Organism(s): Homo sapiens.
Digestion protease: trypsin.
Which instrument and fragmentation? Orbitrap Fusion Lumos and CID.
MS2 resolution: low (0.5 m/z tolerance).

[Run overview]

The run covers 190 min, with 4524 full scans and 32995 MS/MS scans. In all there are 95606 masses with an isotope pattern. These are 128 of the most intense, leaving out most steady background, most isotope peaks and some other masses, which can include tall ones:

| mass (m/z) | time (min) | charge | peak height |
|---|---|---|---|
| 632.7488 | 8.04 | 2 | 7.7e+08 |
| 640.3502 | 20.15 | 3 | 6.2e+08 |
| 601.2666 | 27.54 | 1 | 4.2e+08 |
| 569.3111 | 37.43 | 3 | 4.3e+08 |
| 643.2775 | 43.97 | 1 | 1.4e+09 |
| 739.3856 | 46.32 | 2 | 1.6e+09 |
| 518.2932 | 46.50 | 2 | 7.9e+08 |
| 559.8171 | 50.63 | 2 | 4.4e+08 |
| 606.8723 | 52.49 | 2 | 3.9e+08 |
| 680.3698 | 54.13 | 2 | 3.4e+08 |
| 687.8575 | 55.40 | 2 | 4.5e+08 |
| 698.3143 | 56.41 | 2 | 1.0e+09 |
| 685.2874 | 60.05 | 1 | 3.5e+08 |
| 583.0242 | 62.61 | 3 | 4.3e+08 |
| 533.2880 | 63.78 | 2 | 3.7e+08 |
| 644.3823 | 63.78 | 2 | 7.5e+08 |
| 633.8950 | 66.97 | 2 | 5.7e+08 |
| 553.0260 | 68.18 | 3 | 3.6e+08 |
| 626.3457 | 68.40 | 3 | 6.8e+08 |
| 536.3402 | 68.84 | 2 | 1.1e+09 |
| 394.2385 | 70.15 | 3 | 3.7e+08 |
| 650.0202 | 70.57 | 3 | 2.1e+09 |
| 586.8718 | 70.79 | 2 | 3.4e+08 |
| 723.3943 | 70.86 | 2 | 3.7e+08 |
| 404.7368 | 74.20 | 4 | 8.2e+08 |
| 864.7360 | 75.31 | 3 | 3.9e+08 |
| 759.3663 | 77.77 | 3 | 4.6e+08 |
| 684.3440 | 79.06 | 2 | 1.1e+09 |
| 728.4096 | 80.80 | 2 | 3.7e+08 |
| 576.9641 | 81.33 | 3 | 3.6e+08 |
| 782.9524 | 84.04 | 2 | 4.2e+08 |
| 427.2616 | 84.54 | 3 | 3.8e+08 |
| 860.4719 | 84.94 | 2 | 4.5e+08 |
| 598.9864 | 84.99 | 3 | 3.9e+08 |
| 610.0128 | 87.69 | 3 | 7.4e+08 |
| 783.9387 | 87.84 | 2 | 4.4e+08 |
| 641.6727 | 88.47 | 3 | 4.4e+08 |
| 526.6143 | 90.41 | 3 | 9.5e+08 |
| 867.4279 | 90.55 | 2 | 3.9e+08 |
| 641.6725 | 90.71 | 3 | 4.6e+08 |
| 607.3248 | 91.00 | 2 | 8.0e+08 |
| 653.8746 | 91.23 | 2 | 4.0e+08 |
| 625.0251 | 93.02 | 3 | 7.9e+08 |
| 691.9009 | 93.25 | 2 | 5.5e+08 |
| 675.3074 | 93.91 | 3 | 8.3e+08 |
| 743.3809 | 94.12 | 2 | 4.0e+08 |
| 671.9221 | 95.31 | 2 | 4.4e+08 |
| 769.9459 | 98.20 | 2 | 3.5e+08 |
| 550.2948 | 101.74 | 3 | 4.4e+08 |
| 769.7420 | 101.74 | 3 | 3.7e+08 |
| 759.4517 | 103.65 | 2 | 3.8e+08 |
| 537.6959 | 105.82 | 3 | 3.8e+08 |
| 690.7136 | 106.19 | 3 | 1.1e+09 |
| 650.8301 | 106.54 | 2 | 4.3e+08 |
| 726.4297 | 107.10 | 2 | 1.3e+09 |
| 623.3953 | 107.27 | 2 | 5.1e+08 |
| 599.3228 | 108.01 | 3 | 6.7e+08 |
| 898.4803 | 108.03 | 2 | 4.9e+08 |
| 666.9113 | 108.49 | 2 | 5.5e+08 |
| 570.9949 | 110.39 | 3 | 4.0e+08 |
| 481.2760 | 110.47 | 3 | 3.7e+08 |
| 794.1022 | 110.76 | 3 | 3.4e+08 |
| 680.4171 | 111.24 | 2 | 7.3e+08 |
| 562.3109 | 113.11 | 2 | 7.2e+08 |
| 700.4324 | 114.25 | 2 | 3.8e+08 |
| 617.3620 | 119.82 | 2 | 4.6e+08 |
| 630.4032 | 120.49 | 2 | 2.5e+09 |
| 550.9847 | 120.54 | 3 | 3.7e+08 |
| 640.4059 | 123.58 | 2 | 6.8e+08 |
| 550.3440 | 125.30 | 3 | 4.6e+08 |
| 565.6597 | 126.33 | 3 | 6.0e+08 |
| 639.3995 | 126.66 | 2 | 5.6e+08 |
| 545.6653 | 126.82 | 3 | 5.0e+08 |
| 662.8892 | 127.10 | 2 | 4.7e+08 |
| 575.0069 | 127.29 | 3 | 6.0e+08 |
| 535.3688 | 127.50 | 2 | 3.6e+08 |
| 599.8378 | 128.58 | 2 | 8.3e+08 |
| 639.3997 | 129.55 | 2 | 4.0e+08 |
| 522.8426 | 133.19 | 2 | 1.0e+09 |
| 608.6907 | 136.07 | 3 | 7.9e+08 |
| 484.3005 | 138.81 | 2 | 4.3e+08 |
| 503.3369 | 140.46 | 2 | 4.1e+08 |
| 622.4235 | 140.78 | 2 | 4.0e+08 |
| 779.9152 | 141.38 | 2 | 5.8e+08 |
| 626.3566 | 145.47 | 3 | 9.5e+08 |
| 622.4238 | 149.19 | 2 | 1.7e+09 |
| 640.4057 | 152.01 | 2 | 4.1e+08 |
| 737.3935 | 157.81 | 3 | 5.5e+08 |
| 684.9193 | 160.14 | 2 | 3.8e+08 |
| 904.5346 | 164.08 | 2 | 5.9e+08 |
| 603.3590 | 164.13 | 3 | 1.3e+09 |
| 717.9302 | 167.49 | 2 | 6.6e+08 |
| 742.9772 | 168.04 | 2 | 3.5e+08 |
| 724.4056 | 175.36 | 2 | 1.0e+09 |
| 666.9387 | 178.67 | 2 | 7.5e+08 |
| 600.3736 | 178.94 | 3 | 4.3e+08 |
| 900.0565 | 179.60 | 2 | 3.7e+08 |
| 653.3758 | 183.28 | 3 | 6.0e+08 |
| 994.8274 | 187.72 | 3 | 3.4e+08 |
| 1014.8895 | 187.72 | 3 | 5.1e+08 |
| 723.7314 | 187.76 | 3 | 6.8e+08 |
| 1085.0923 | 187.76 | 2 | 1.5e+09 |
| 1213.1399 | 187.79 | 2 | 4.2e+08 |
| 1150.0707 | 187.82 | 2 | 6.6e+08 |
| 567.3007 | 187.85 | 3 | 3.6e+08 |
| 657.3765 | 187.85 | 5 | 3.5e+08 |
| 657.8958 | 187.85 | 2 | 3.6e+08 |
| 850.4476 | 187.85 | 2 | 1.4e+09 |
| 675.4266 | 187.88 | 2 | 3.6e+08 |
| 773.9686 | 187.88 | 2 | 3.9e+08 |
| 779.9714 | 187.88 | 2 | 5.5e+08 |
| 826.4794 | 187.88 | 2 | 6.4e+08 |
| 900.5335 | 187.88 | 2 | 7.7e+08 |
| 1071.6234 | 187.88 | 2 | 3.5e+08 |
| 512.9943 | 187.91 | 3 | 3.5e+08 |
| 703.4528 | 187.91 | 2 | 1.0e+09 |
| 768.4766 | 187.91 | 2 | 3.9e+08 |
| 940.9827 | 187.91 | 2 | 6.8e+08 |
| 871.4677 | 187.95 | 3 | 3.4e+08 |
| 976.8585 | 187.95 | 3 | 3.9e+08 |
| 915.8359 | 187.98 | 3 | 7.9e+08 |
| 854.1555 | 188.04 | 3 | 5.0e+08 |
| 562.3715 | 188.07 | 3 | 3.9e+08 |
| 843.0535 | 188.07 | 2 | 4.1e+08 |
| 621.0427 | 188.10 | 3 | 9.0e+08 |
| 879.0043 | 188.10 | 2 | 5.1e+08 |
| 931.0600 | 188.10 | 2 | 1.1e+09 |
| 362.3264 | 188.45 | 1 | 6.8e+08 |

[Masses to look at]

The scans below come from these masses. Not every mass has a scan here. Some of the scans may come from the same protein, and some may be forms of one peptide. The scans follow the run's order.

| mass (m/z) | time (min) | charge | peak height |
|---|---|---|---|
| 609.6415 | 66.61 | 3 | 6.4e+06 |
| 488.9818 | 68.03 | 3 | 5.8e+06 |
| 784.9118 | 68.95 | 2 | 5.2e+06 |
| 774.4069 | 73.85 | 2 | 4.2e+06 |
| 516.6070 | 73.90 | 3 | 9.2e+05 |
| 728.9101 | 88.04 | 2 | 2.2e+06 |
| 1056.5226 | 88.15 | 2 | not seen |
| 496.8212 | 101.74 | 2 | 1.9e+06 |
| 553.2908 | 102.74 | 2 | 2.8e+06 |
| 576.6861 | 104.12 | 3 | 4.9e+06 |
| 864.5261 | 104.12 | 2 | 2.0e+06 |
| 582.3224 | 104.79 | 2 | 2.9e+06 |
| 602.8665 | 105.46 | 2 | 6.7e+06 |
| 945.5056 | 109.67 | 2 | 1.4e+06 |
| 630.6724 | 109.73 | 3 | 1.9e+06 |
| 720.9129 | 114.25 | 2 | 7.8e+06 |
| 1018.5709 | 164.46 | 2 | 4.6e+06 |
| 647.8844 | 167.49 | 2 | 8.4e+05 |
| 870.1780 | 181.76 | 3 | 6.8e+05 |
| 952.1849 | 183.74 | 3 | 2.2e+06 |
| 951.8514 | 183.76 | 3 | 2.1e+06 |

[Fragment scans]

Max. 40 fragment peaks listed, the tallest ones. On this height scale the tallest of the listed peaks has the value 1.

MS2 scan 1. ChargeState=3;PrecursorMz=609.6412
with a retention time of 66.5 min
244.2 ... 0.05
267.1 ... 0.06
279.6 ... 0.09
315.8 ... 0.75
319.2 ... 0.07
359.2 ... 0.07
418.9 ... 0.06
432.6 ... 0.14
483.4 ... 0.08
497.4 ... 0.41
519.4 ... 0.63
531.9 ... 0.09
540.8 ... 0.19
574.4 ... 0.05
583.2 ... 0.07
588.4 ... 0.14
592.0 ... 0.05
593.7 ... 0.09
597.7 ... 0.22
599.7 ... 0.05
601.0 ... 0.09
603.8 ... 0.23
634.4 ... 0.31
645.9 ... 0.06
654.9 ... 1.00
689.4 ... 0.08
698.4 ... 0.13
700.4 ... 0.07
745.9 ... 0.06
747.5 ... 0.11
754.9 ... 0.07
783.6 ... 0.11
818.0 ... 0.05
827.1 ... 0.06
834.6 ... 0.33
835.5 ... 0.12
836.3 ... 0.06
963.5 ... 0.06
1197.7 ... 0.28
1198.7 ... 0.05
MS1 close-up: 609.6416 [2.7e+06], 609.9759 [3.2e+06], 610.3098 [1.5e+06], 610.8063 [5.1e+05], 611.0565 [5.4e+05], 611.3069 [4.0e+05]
Candidate: [TMT6plex]-REDSFESLDSLGSR
Estimated probability: 99%
Source protein: LIM domain only protein 7 (LMO7, Q8WWI1)
Annotated peaks: 654.9 = b9++, 315.8 = b3++, 519.4 = y5+, 497.4 = b6++ or b2-H2O+, 834.6 = y8+, 634.4 = y6+, 1197.7 = y11+, 603.8 = prec-H2O+++, 597.7 = b8++, 540.8 = b7++, 588.4 = b8-H2O++, 698.4 = b10++, 835.5 = y8+ iso1, 747.5 = y7+, 783.6 = b12++, 531.9 = b7-H2O++, 689.4 = a4+ or b10-H2O++, 359.2 = b4++, 754.9 = b11++, 319.2 = y3+, 700.4 = b4-NH3+, 645.9 = b9-H2O++, 827.1 = b13++, 745.9 = b11-H2O++, 963.5 = y9+, 599.7 = y11++, 1198.7 = y11+ iso1, 818.0 = b13-H2O++, 244.2 = y2-H2O+

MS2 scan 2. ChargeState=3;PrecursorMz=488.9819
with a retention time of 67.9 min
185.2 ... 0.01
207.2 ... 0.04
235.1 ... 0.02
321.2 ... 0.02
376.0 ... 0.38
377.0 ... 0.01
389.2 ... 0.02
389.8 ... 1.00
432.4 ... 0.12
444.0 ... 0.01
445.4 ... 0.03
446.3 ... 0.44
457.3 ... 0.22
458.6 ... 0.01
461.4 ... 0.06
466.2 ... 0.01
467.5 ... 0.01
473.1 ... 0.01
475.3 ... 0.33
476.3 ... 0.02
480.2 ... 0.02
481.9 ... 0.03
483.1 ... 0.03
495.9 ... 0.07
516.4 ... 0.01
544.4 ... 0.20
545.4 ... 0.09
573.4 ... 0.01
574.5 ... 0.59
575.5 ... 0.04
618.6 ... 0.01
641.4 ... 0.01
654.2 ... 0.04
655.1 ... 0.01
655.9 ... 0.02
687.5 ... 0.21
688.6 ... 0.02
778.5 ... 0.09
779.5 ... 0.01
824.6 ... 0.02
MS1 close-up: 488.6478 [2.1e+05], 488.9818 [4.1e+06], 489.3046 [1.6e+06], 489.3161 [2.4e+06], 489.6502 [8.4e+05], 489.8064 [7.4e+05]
Candidate: [TMT6plex]-SQVPHIVVK[TMT6plex]
Estimated probability: 99%
Source protein: Mediator of RNA polymerase II transcription subunit 17 (MED17, Q9NVC6)
Annotated peaks: 389.8 = b5++, 574.5 = y3+, 446.3 = b6++, 475.3 = y2+, 457.3 = y2-H2O+, 687.5 = y4+, 544.4 = b3+, 778.5 = b5+, 495.9 = b7++, 461.4 = y6++, 575.5 = y3+ iso1, 445.4 = b2+, 483.1 = prec-H2O+++, 476.3 = y2+ iso1, 824.6 = y5+, 688.6 = y4+ iso1, 779.5 = b5+ iso1

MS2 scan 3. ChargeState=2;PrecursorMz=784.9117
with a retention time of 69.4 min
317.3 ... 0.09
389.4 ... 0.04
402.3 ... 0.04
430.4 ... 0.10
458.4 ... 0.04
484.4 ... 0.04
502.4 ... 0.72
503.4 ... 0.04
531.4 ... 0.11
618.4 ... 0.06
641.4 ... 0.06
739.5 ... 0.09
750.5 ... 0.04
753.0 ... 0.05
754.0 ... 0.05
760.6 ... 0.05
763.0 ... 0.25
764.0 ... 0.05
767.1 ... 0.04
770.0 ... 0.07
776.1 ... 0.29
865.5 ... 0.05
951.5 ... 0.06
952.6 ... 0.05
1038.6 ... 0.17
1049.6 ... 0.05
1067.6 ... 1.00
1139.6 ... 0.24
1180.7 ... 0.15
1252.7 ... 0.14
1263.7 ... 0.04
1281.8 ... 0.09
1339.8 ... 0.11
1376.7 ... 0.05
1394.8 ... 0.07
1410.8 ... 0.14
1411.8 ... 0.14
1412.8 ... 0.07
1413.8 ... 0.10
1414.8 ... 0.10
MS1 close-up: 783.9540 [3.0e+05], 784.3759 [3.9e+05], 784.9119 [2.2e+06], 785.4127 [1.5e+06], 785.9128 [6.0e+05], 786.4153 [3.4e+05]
Candidate: [TMT6plex]-SLTSC[Carbamidomethyl]SSDITLR
Estimated probability: 99%
Source protein: LIM domain only protein 7 (LMO7, Q8WWI1)
Annotated peaks: 1067.6 = b8+, 502.4 = y4+, 776.1 = prec-H2O++, 1139.6 = y10+, 1038.6 = y9+, 1180.7 = b9+, 1252.7 = y11+, 531.4 = b3+, 430.4 = b2+, 1281.8 = b10+, 317.3 = b1+, 1394.8 = b11+, 618.4 = b4+, 951.5 = y8+, 865.5 = b6+, 1376.7 = b11-H2O+, 952.6 = b7+, 1049.6 = b8-H2O+, 1263.7 = b10-H2O+, 750.5 = a5+, 402.3 = a2+, 484.4 = y4-H2O+, 389.4 = y3+

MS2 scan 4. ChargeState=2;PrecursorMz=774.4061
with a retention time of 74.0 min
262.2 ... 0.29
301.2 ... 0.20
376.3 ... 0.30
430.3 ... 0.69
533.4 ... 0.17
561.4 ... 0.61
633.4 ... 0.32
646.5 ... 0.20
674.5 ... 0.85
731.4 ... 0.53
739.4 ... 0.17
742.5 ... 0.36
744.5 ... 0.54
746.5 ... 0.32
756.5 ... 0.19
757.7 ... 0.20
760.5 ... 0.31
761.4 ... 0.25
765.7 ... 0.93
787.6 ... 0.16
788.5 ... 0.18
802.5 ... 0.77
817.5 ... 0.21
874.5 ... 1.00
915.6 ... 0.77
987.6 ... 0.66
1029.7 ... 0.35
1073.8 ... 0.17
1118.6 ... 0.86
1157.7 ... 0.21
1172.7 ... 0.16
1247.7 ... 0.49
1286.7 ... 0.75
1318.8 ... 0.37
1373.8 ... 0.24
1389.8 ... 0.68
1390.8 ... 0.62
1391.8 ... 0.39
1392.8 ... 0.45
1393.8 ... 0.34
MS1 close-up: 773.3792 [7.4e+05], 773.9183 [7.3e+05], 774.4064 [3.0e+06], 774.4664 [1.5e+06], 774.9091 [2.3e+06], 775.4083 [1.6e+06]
Candidate: [TMT6plex]-AEMLGAINQESR
Estimated probability: 99%
Source protein: Inositol 1,4,5-triphosphate receptor associated 2 (IRAG2, Q12912)
Annotated peaks: 874.5 = y8+, 765.7 = prec-H2O++, 1118.6 = y10+, 674.5 = b4+, 915.6 = b7+, 802.5 = b6+, 1286.7 = b10+, 430.3 = b2+, 987.6 = y9+, 561.4 = b3+, 731.4 = b5+, 1247.7 = y11+, 1029.7 = b8+, 633.4 = y5+, 746.5 = y6+, 262.2 = y2+, 1373.8 = b11+, 817.5 = y7+, 1157.7 = b9+, 301.2 = b1+, 646.5 = a4+, 533.4 = a3+

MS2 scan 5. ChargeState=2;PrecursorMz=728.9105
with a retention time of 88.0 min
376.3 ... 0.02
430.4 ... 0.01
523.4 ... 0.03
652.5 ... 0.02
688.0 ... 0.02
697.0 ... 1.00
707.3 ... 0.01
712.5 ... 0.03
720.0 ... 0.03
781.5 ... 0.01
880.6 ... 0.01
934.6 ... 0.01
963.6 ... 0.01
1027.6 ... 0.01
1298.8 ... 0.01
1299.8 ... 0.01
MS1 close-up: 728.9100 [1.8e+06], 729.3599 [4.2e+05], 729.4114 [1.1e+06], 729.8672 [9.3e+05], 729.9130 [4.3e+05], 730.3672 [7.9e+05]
Candidate: [TMT6plex]-TVM[Oxidation]VEEFK[TMT6plex]
Estimated probability: 90%
Source protein: Poly(A) polymerase gamma (PAPOLG, Q9BWT3)
Annotated peaks: 720.0 = prec-H2O++, 523.4 = y2+, 652.5 = y3+, 376.3 = y1+, 934.6 = b6+, 430.4 = b2+

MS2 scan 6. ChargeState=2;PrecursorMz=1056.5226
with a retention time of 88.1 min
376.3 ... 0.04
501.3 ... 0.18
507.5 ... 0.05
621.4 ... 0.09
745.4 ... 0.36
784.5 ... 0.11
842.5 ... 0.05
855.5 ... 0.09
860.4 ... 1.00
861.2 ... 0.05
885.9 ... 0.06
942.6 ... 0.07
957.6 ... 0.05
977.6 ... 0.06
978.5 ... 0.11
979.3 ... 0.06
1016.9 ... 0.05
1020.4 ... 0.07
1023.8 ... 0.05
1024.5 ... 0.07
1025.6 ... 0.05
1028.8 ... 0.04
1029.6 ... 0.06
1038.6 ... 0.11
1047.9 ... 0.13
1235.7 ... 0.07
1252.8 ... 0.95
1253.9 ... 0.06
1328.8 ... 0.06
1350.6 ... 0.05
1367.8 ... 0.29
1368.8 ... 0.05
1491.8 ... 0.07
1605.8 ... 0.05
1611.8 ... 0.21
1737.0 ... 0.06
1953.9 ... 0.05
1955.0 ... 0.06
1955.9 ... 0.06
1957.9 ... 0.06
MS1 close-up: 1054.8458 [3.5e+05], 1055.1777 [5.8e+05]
Candidate: [TMT6plex]-GVDEDDPVNSAYNMK[TMT6plex]
Estimated probability: 99%
Source protein: Spatacsin (SPG11, Q96JI7)
Annotated peaks: 860.4 = b6+, 1252.8 = y9+, 745.4 = b5+, 1367.8 = y10+, 1611.8 = y12+, 501.3 = b3+, 1047.9 = prec-H2O++, 784.5 = y4+, 1038.6 = b8-H2O+ or y7-H2O+, 621.4 = y3+, 855.5 = y5+, 1491.8 = b12+, 1235.7 = y9-NH3+, 942.6 = y6+, 1253.9 = y9+ iso1, 1737.0 = b14+, 1328.8 = b11+, 1605.8 = b13+, 842.5 = b6-H2O+, 861.2 = b6+ iso1, 957.6 = b7+, 507.5 = y2+, 1368.8 = y10+ iso1, 376.3 = y1+

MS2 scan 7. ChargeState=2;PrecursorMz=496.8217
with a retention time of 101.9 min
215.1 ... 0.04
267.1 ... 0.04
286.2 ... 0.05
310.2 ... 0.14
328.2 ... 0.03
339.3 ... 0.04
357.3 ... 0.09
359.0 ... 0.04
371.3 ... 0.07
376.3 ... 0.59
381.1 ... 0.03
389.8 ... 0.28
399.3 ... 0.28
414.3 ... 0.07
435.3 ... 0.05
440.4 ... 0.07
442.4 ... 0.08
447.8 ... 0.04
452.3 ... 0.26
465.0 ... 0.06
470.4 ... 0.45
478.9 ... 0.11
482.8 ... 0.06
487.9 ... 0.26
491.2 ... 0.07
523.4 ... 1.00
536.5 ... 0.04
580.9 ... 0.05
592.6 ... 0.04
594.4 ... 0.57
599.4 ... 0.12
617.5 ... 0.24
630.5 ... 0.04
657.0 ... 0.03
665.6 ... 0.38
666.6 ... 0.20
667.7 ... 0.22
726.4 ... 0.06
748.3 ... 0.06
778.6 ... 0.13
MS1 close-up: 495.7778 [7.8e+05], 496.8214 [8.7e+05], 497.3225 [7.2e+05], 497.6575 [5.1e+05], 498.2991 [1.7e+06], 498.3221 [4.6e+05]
Candidate: unassigned

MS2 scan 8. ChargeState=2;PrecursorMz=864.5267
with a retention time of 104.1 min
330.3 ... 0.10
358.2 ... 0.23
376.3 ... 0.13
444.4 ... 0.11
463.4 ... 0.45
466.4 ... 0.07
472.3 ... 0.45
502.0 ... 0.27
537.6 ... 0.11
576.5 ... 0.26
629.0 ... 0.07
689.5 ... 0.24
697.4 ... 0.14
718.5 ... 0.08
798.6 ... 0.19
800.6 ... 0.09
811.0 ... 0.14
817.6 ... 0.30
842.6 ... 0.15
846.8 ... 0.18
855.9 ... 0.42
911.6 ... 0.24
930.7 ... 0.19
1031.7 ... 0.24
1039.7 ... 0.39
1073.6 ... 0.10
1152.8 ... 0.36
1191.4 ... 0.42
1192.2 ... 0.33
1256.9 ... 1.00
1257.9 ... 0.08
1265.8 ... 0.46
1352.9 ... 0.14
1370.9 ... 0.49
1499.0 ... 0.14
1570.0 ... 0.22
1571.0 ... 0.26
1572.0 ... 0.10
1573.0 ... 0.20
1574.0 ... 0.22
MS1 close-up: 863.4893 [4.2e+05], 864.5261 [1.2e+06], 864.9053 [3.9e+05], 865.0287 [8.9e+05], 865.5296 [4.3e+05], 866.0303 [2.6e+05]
Candidate: [TMT6plex]-QNPQTLQLISK[TMT6plex]
Estimated probability: 99%
Source protein: Mediator of RNA polymerase II transcription subunit 17 (MED17, Q9NVC6)
Annotated peaks: 1256.9 = y9+, 1370.9 = y10+, 1265.8 = b9+, 463.4 = y2+, 472.3 = b2+, 855.9 = prec-H2O++, 1039.7 = b7+, 1152.8 = b8+, 817.6 = y5+, 576.5 = y3+, 1031.7 = y7+, 689.5 = y4+, 911.6 = b6+, 358.2 = b1+, 798.6 = b5+, 930.7 = y6+, 697.4 = b4+, 1352.9 = b10+, 376.3 = y1+, 444.4 = a2+, 330.3 = a1+, 800.6 = y5-NH3+, 1257.9 = y9+ iso1, 629.0 = y9++

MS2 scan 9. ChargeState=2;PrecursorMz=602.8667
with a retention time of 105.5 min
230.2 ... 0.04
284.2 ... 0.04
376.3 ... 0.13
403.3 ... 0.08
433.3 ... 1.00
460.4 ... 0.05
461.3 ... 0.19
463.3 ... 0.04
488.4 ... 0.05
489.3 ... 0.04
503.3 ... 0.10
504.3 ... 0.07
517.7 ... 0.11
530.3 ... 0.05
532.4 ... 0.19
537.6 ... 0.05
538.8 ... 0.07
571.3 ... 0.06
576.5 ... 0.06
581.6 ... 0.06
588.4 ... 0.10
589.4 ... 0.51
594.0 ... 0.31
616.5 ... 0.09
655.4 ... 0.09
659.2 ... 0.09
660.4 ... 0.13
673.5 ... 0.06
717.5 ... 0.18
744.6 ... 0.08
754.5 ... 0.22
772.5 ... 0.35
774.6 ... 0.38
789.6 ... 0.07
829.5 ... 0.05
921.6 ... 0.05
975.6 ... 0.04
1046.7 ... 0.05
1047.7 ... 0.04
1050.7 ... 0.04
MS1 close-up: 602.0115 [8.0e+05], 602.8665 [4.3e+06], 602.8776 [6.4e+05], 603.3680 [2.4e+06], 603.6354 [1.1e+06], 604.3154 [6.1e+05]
Candidate: [TMT6plex]-WSLTLSLR
Estimated probability: 45%
Source protein: Putative uncharacterized protein GAFA-1 (GAFA1, Q96PS6), if the peptide is right
Annotated peaks: 589.4 = y5+, 772.5 = y7-NH3+, 594.0 = prec-H2O++, 717.5 = b4+, 503.3 = b2+, 588.4 = a3+, 616.5 = b3+, 789.6 = y7+, 488.4 = y4+

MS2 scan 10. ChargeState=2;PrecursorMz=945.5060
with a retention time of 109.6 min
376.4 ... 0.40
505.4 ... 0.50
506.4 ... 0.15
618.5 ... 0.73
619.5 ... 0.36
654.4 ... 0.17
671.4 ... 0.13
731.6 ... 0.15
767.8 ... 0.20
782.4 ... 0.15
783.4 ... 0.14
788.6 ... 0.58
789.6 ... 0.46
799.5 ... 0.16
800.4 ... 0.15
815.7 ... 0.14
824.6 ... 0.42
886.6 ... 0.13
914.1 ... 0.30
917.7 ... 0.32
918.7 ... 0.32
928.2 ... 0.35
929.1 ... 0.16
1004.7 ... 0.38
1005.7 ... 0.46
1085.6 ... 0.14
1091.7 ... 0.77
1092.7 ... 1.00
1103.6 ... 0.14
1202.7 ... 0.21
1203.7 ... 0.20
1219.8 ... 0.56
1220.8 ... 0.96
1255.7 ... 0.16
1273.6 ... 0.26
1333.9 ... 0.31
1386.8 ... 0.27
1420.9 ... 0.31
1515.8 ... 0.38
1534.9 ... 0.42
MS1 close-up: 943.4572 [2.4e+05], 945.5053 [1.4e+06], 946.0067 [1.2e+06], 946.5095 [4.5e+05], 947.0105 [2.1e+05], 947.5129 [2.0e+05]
Candidate: NEINSLQSSEGLLEK[TMT6plex]
Estimated probability: 99%
Source protein: Mediator of RNA polymerase II transcription subunit 17 (MED17, Q9NVC6)
Annotated peaks: 1091.7 = y8+, 618.5 = y3+, 788.6 = y5+, 1219.8 = y9+, 505.4 = y2+, 376.4 = y1+, 1004.7 = y7+, 619.5 = y3+ iso1, 917.7 = y6+, 1202.7 = y9-NH3+, 1203.7 = y9-NH3+ iso1, 767.8 = y12++, 654.4 = b6-NH3+, 799.5 = b7+, 1255.7 = b12-NH3+, 731.6 = y4+, 782.4 = b7-NH3+, 506.4 = y2+ iso1, 1085.6 = b10-NH3+, 671.4 = b6+, 886.6 = b8+

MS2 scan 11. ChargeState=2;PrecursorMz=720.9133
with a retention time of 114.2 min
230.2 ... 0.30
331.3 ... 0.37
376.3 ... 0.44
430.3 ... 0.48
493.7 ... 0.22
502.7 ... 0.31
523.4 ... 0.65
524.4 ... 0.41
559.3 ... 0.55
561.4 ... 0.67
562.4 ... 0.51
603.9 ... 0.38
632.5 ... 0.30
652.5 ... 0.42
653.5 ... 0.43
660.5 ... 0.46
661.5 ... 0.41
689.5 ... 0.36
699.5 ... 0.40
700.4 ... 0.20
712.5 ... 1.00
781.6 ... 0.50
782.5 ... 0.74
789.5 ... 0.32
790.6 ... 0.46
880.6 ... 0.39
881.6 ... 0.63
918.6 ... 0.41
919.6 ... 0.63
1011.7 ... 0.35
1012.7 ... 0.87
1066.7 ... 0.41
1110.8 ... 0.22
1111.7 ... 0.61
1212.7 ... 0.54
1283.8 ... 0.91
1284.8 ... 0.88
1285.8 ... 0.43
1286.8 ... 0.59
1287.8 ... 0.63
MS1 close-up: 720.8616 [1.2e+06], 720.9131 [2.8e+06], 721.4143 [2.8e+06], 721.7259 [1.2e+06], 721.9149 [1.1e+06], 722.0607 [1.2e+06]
Relative to scan 5, this peptide measures about 15.99 Da lighter. The peaks in common include that scan's b2+, y1+, y2+ and y3+. Shifted by that mass: that scan's b6+ to 918.6.
Candidate: [TMT6plex]-TVMVEEFK[TMT6plex]
Estimated probability: 99%
Source protein: Poly(A) polymerase gamma (PAPOLG, Q9BWT3)
Annotated peaks: 561.4 = b3+, 523.4 = y2+, 781.6 = y4+, 430.3 = b2+, 660.5 = b4+, 376.3 = y1+, 652.5 = y3+, 918.6 = b6+, 880.6 = y5+, 331.3 = b1+, 1011.7 = y6+, 789.5 = b5+, 632.5 = a4+, 1110.8 = y7+

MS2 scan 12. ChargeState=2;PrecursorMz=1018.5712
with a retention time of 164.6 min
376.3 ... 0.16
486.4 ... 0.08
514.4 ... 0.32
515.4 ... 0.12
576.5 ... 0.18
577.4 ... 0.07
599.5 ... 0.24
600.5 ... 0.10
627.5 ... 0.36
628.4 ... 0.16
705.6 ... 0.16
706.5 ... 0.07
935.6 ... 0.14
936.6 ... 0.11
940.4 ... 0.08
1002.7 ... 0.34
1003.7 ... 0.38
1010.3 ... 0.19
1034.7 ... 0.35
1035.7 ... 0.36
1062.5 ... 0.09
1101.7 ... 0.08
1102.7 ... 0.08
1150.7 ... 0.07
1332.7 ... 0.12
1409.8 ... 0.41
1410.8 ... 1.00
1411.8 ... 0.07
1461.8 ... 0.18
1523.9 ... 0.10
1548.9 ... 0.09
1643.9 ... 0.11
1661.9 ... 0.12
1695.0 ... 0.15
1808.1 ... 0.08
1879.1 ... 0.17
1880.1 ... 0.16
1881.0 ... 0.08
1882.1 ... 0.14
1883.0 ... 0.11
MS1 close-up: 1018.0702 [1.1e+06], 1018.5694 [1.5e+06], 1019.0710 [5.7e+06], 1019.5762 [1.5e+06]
Candidate: [TMT6plex]-LGNLPYDVTEESIK[TMT6plex]
Estimated probability: 99%
Source protein: Eukaryotic translation initiation factor 4B (EIF4B, P23588)
Annotated peaks: 1409.8 = y10+, 627.5 = b4+, 1034.7 = y7+, 1002.7 = b7+, 514.4 = b3+, 599.5 = a4+, 576.5 = y3+, 628.4 = b4+ iso1, 376.3 = y1+, 705.6 = y4+, 935.6 = y6+, 515.4 = b3+ iso1, 1643.9 = b13-NH3+, 1101.7 = b8+, 486.4 = a3+, 577.4 = y3+ iso1

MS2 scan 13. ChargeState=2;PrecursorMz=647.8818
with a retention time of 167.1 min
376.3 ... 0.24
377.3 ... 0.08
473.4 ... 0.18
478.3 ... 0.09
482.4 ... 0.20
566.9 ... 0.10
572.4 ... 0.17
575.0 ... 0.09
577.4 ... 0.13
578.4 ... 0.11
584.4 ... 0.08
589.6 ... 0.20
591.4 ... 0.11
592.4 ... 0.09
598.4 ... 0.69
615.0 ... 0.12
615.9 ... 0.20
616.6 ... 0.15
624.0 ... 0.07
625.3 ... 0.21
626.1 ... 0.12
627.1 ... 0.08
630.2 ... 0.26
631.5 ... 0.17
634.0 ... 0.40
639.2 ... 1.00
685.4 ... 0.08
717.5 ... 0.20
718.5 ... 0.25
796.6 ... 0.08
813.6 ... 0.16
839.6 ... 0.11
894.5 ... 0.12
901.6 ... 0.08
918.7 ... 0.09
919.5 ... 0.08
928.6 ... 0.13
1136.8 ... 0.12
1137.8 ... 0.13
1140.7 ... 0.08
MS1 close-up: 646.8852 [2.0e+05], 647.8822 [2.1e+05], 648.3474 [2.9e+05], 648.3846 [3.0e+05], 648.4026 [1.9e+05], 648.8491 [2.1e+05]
Candidate: [TMT6plex]-M[Oxidation]LSGERK[TMT6plex]
Estimated probability: 80%
Next best: [TMT6plex]-M[Oxidation]IDSARK[TMT6plex] - 5%
Source protein: Ras-interacting protein 1 (RASIP1, Q5U651), if the peptide is right
Annotated peaks (best match): 639.2 = prec-H2O++, 718.5 = y4+, 376.3 = y1+, 577.4 = b3+, 918.7 = y6+

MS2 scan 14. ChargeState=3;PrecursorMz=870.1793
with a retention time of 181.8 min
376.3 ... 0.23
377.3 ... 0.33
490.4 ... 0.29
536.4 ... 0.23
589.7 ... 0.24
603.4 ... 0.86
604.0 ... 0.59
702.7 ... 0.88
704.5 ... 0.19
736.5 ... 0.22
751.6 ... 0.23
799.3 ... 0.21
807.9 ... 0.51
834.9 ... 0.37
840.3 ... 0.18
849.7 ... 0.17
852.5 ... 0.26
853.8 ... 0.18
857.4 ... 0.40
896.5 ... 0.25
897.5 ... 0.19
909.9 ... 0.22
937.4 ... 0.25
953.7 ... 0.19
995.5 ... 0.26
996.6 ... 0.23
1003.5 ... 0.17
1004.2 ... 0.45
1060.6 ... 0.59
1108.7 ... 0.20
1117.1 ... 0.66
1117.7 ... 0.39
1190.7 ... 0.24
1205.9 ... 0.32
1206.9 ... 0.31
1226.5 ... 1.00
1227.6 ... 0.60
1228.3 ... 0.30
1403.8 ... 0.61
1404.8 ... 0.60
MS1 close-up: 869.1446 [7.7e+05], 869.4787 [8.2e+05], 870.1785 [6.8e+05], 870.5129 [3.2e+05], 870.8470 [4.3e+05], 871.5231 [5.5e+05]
Candidate: [TMT6plex]-FILTSGK[TMT6plex]PPTIVC[Carbamidomethyl]SIC[Carbamidomethyl]K[TMT6plex]
Estimated probability: 99%
Source protein: Terminal uridylyltransferase 4 (TUT4, Q5TAX3)
Annotated peaks: 702.7 = y10++, 603.4 = b3+ or b7++, 1117.1 = b16++ or y16++, 1403.8 = y10+, 1404.8 = y10+ iso1, 1060.6 = y15++, 807.9 = b11++, 857.4 = b12++, 377.3 = b1+, 1205.9 = b7+, 490.4 = b2+, 995.5 = y6+, 896.5 = y5+, 937.4 = b13++, 376.3 = y1+, 536.4 = y2+, 909.9 = y12++, 736.5 = y4+, 1108.7 = y7+, 704.5 = b4+, 1003.5 = y14++

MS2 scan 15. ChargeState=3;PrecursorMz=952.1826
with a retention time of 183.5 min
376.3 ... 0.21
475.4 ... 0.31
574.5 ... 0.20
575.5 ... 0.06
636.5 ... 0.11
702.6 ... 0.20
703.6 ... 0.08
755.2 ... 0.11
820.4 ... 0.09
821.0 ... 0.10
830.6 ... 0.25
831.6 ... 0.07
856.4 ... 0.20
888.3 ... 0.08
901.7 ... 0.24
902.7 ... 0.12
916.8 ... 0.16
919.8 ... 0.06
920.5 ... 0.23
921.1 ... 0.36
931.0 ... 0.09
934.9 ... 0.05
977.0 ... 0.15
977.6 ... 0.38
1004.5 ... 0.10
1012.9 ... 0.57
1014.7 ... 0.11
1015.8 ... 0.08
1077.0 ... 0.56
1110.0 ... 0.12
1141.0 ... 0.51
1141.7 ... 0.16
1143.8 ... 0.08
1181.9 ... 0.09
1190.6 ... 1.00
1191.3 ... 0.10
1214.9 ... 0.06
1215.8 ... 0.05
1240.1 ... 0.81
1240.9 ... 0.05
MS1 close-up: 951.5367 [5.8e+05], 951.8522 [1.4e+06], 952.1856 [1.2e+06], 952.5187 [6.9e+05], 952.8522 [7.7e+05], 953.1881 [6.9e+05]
Candidate: [TMT6plex]-VHGLPTTSPSGMN[Deamidated]MAELAQQVVK[TMT6plex]
Estimated probability: 85%
Source protein: Transcription factor EB (TFEB, P19484)
Annotated peaks: 1190.6 = b21++, 1240.1 = b22++, 1012.9 = b18++, 1077.0 = b19++, 1141.0 = b20++, 977.6 = b17++, 921.1 = b16++, 475.4 = y2+, 830.6 = y5+, 901.7 = y6+, 376.3 = y1+, 702.6 = y4+, 856.4 = b15++, 574.5 = y3+, 1110.0 = y19++, 902.7 = y6+ iso1, 1014.7 = y7+, 636.5 = b4+, 821.0 = b14++, 1181.9 = b21-H2O++, 703.6 = y4+ iso1, 1143.8 = y8+, 1015.8 = y7+ iso1, 831.6 = y5+ iso1, 575.5 = y3+ iso1, 1214.9 = y9+, 1215.8 = y9+ iso1

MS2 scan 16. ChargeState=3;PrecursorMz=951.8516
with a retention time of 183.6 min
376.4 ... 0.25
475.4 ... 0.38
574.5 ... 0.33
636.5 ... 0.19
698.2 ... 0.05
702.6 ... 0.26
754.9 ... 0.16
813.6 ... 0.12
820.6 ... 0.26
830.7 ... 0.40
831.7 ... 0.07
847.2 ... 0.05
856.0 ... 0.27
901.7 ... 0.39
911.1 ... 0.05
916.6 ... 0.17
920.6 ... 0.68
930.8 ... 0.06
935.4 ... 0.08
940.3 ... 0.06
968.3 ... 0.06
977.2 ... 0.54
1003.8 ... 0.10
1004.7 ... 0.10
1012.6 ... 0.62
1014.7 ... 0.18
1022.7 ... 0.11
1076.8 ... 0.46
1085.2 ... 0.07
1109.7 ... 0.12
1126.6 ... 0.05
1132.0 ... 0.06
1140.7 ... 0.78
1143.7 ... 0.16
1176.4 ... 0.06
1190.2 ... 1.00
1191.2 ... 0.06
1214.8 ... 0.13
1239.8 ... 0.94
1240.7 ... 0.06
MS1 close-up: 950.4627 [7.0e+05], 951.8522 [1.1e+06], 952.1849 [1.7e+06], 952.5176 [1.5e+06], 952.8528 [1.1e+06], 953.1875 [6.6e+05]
Relative to scan 15, the neutral mass is about 0.99 Da lighter. Recurring here: scan 15's y3+, y4+, y5+, y6+, y7+, y8+, y9+ and y19++.
Candidate: [TMT6plex]-VHGLPTTSPSGMNMAELAQQVVK[TMT6plex]
Estimated probability: 99%
Source protein: Transcription factor EB (TFEB, P19484)
Annotated peaks: 1190.2 = b21++, 1239.8 = b22++, 1140.7 = b20++, 920.6 = b16++, 1012.6 = b18++, 977.2 = b17++, 1076.8 = b19++, 830.7 = y5+, 901.7 = y6+, 475.4 = y2+, 574.5 = y3+, 856.0 = b15++, 820.6 = b14++, 702.6 = y4+, 376.4 = y1+, 636.5 = b4+, 1014.7 = y7+, 916.6 = y15++, 1143.7 = y8+, 754.9 = b13++, 1214.8 = y9+, 1109.7 = y19++, 813.6 = y5-NH3+, 1022.7 = b8+, 1003.8 = b18-H2O++, 831.7 = y5+ iso1, 968.3 = b17-H2O++, 698.2 = b12++, 847.2 = b15-H2O++

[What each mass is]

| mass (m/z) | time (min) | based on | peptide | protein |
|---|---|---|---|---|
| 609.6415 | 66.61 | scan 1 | [TMT6plex]-REDSFESLDSLGSR | LMO7 |
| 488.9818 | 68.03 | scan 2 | [TMT6plex]-SQVPHIVVK[TMT6plex] | MED17 |
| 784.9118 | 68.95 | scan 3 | [TMT6plex]-SLTSC[Carbamidomethyl]SSDITLR | LMO7 |
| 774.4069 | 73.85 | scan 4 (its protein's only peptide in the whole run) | [TMT6plex]-AEMLGAINQESR | IRAG2 (rests on one peptide) |
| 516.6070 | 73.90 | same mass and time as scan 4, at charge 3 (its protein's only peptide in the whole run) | [TMT6plex]-AEMLGAINQESR | IRAG2 (rests on one peptide) |
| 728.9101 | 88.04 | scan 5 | [TMT6plex]-TVM[Oxidation]VEEFK[TMT6plex] | PAPOLG |
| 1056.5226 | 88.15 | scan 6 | [TMT6plex]-GVDEDDPVNSAYNMK[TMT6plex] | SPG11 |
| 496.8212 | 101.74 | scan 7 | unassigned | - |
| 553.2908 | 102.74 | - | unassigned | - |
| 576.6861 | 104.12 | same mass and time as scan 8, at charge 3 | [TMT6plex]-QNPQTLQLISK[TMT6plex] | MED17 |
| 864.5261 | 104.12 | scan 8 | [TMT6plex]-QNPQTLQLISK[TMT6plex] | MED17 |
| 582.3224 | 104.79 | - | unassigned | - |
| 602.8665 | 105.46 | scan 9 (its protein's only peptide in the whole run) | [TMT6plex]-WSLTLSLR (only a guess) | GAFA1, if the peptide is right (rests on one peptide) |
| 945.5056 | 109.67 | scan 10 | NEINSLQSSEGLLEK[TMT6plex] | MED17 |
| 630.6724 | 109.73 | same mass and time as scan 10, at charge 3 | NEINSLQSSEGLLEK[TMT6plex] | MED17 |
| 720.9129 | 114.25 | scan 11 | [TMT6plex]-TVMVEEFK[TMT6plex] | PAPOLG |
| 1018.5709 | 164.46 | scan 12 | [TMT6plex]-LGNLPYDVTEESIK[TMT6plex] | EIF4B |
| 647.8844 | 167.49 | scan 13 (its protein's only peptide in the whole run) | [TMT6plex]-M[Oxidation]LSGERK[TMT6plex] (uncertain) | RASIP1, if the peptide is right (rests on one peptide) |
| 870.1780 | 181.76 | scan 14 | [TMT6plex]-FILTSGK[TMT6plex]PPTIVC[Carbamidomethyl]SIC[Carbamidomethyl]K[TMT6plex] | TUT4 |
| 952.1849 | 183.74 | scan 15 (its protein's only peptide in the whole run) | [TMT6plex]-VHGLPTTSPSGMN[Deamidated]MAELAQQVVK[TMT6plex] | TFEB (rests on one peptide) |
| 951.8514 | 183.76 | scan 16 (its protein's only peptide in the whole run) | [TMT6plex]-VHGLPTTSPSGMNMAELAQQVVK[TMT6plex] | TFEB (rests on one peptide) |

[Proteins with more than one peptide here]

- Scans 1 and 3: 2 peptides of LIM domain only protein 7 (LMO7, Q8WWI1). These scans cover residues 243-268 of its 1683 residues.
- Scans 2, 8 and 10: 3 peptides of Mediator of RNA polymerase II transcription subunit 17 (MED17, Q9NVC6). These scans cover residues 139-149, 320-328 and 416-430 of its 651 residues.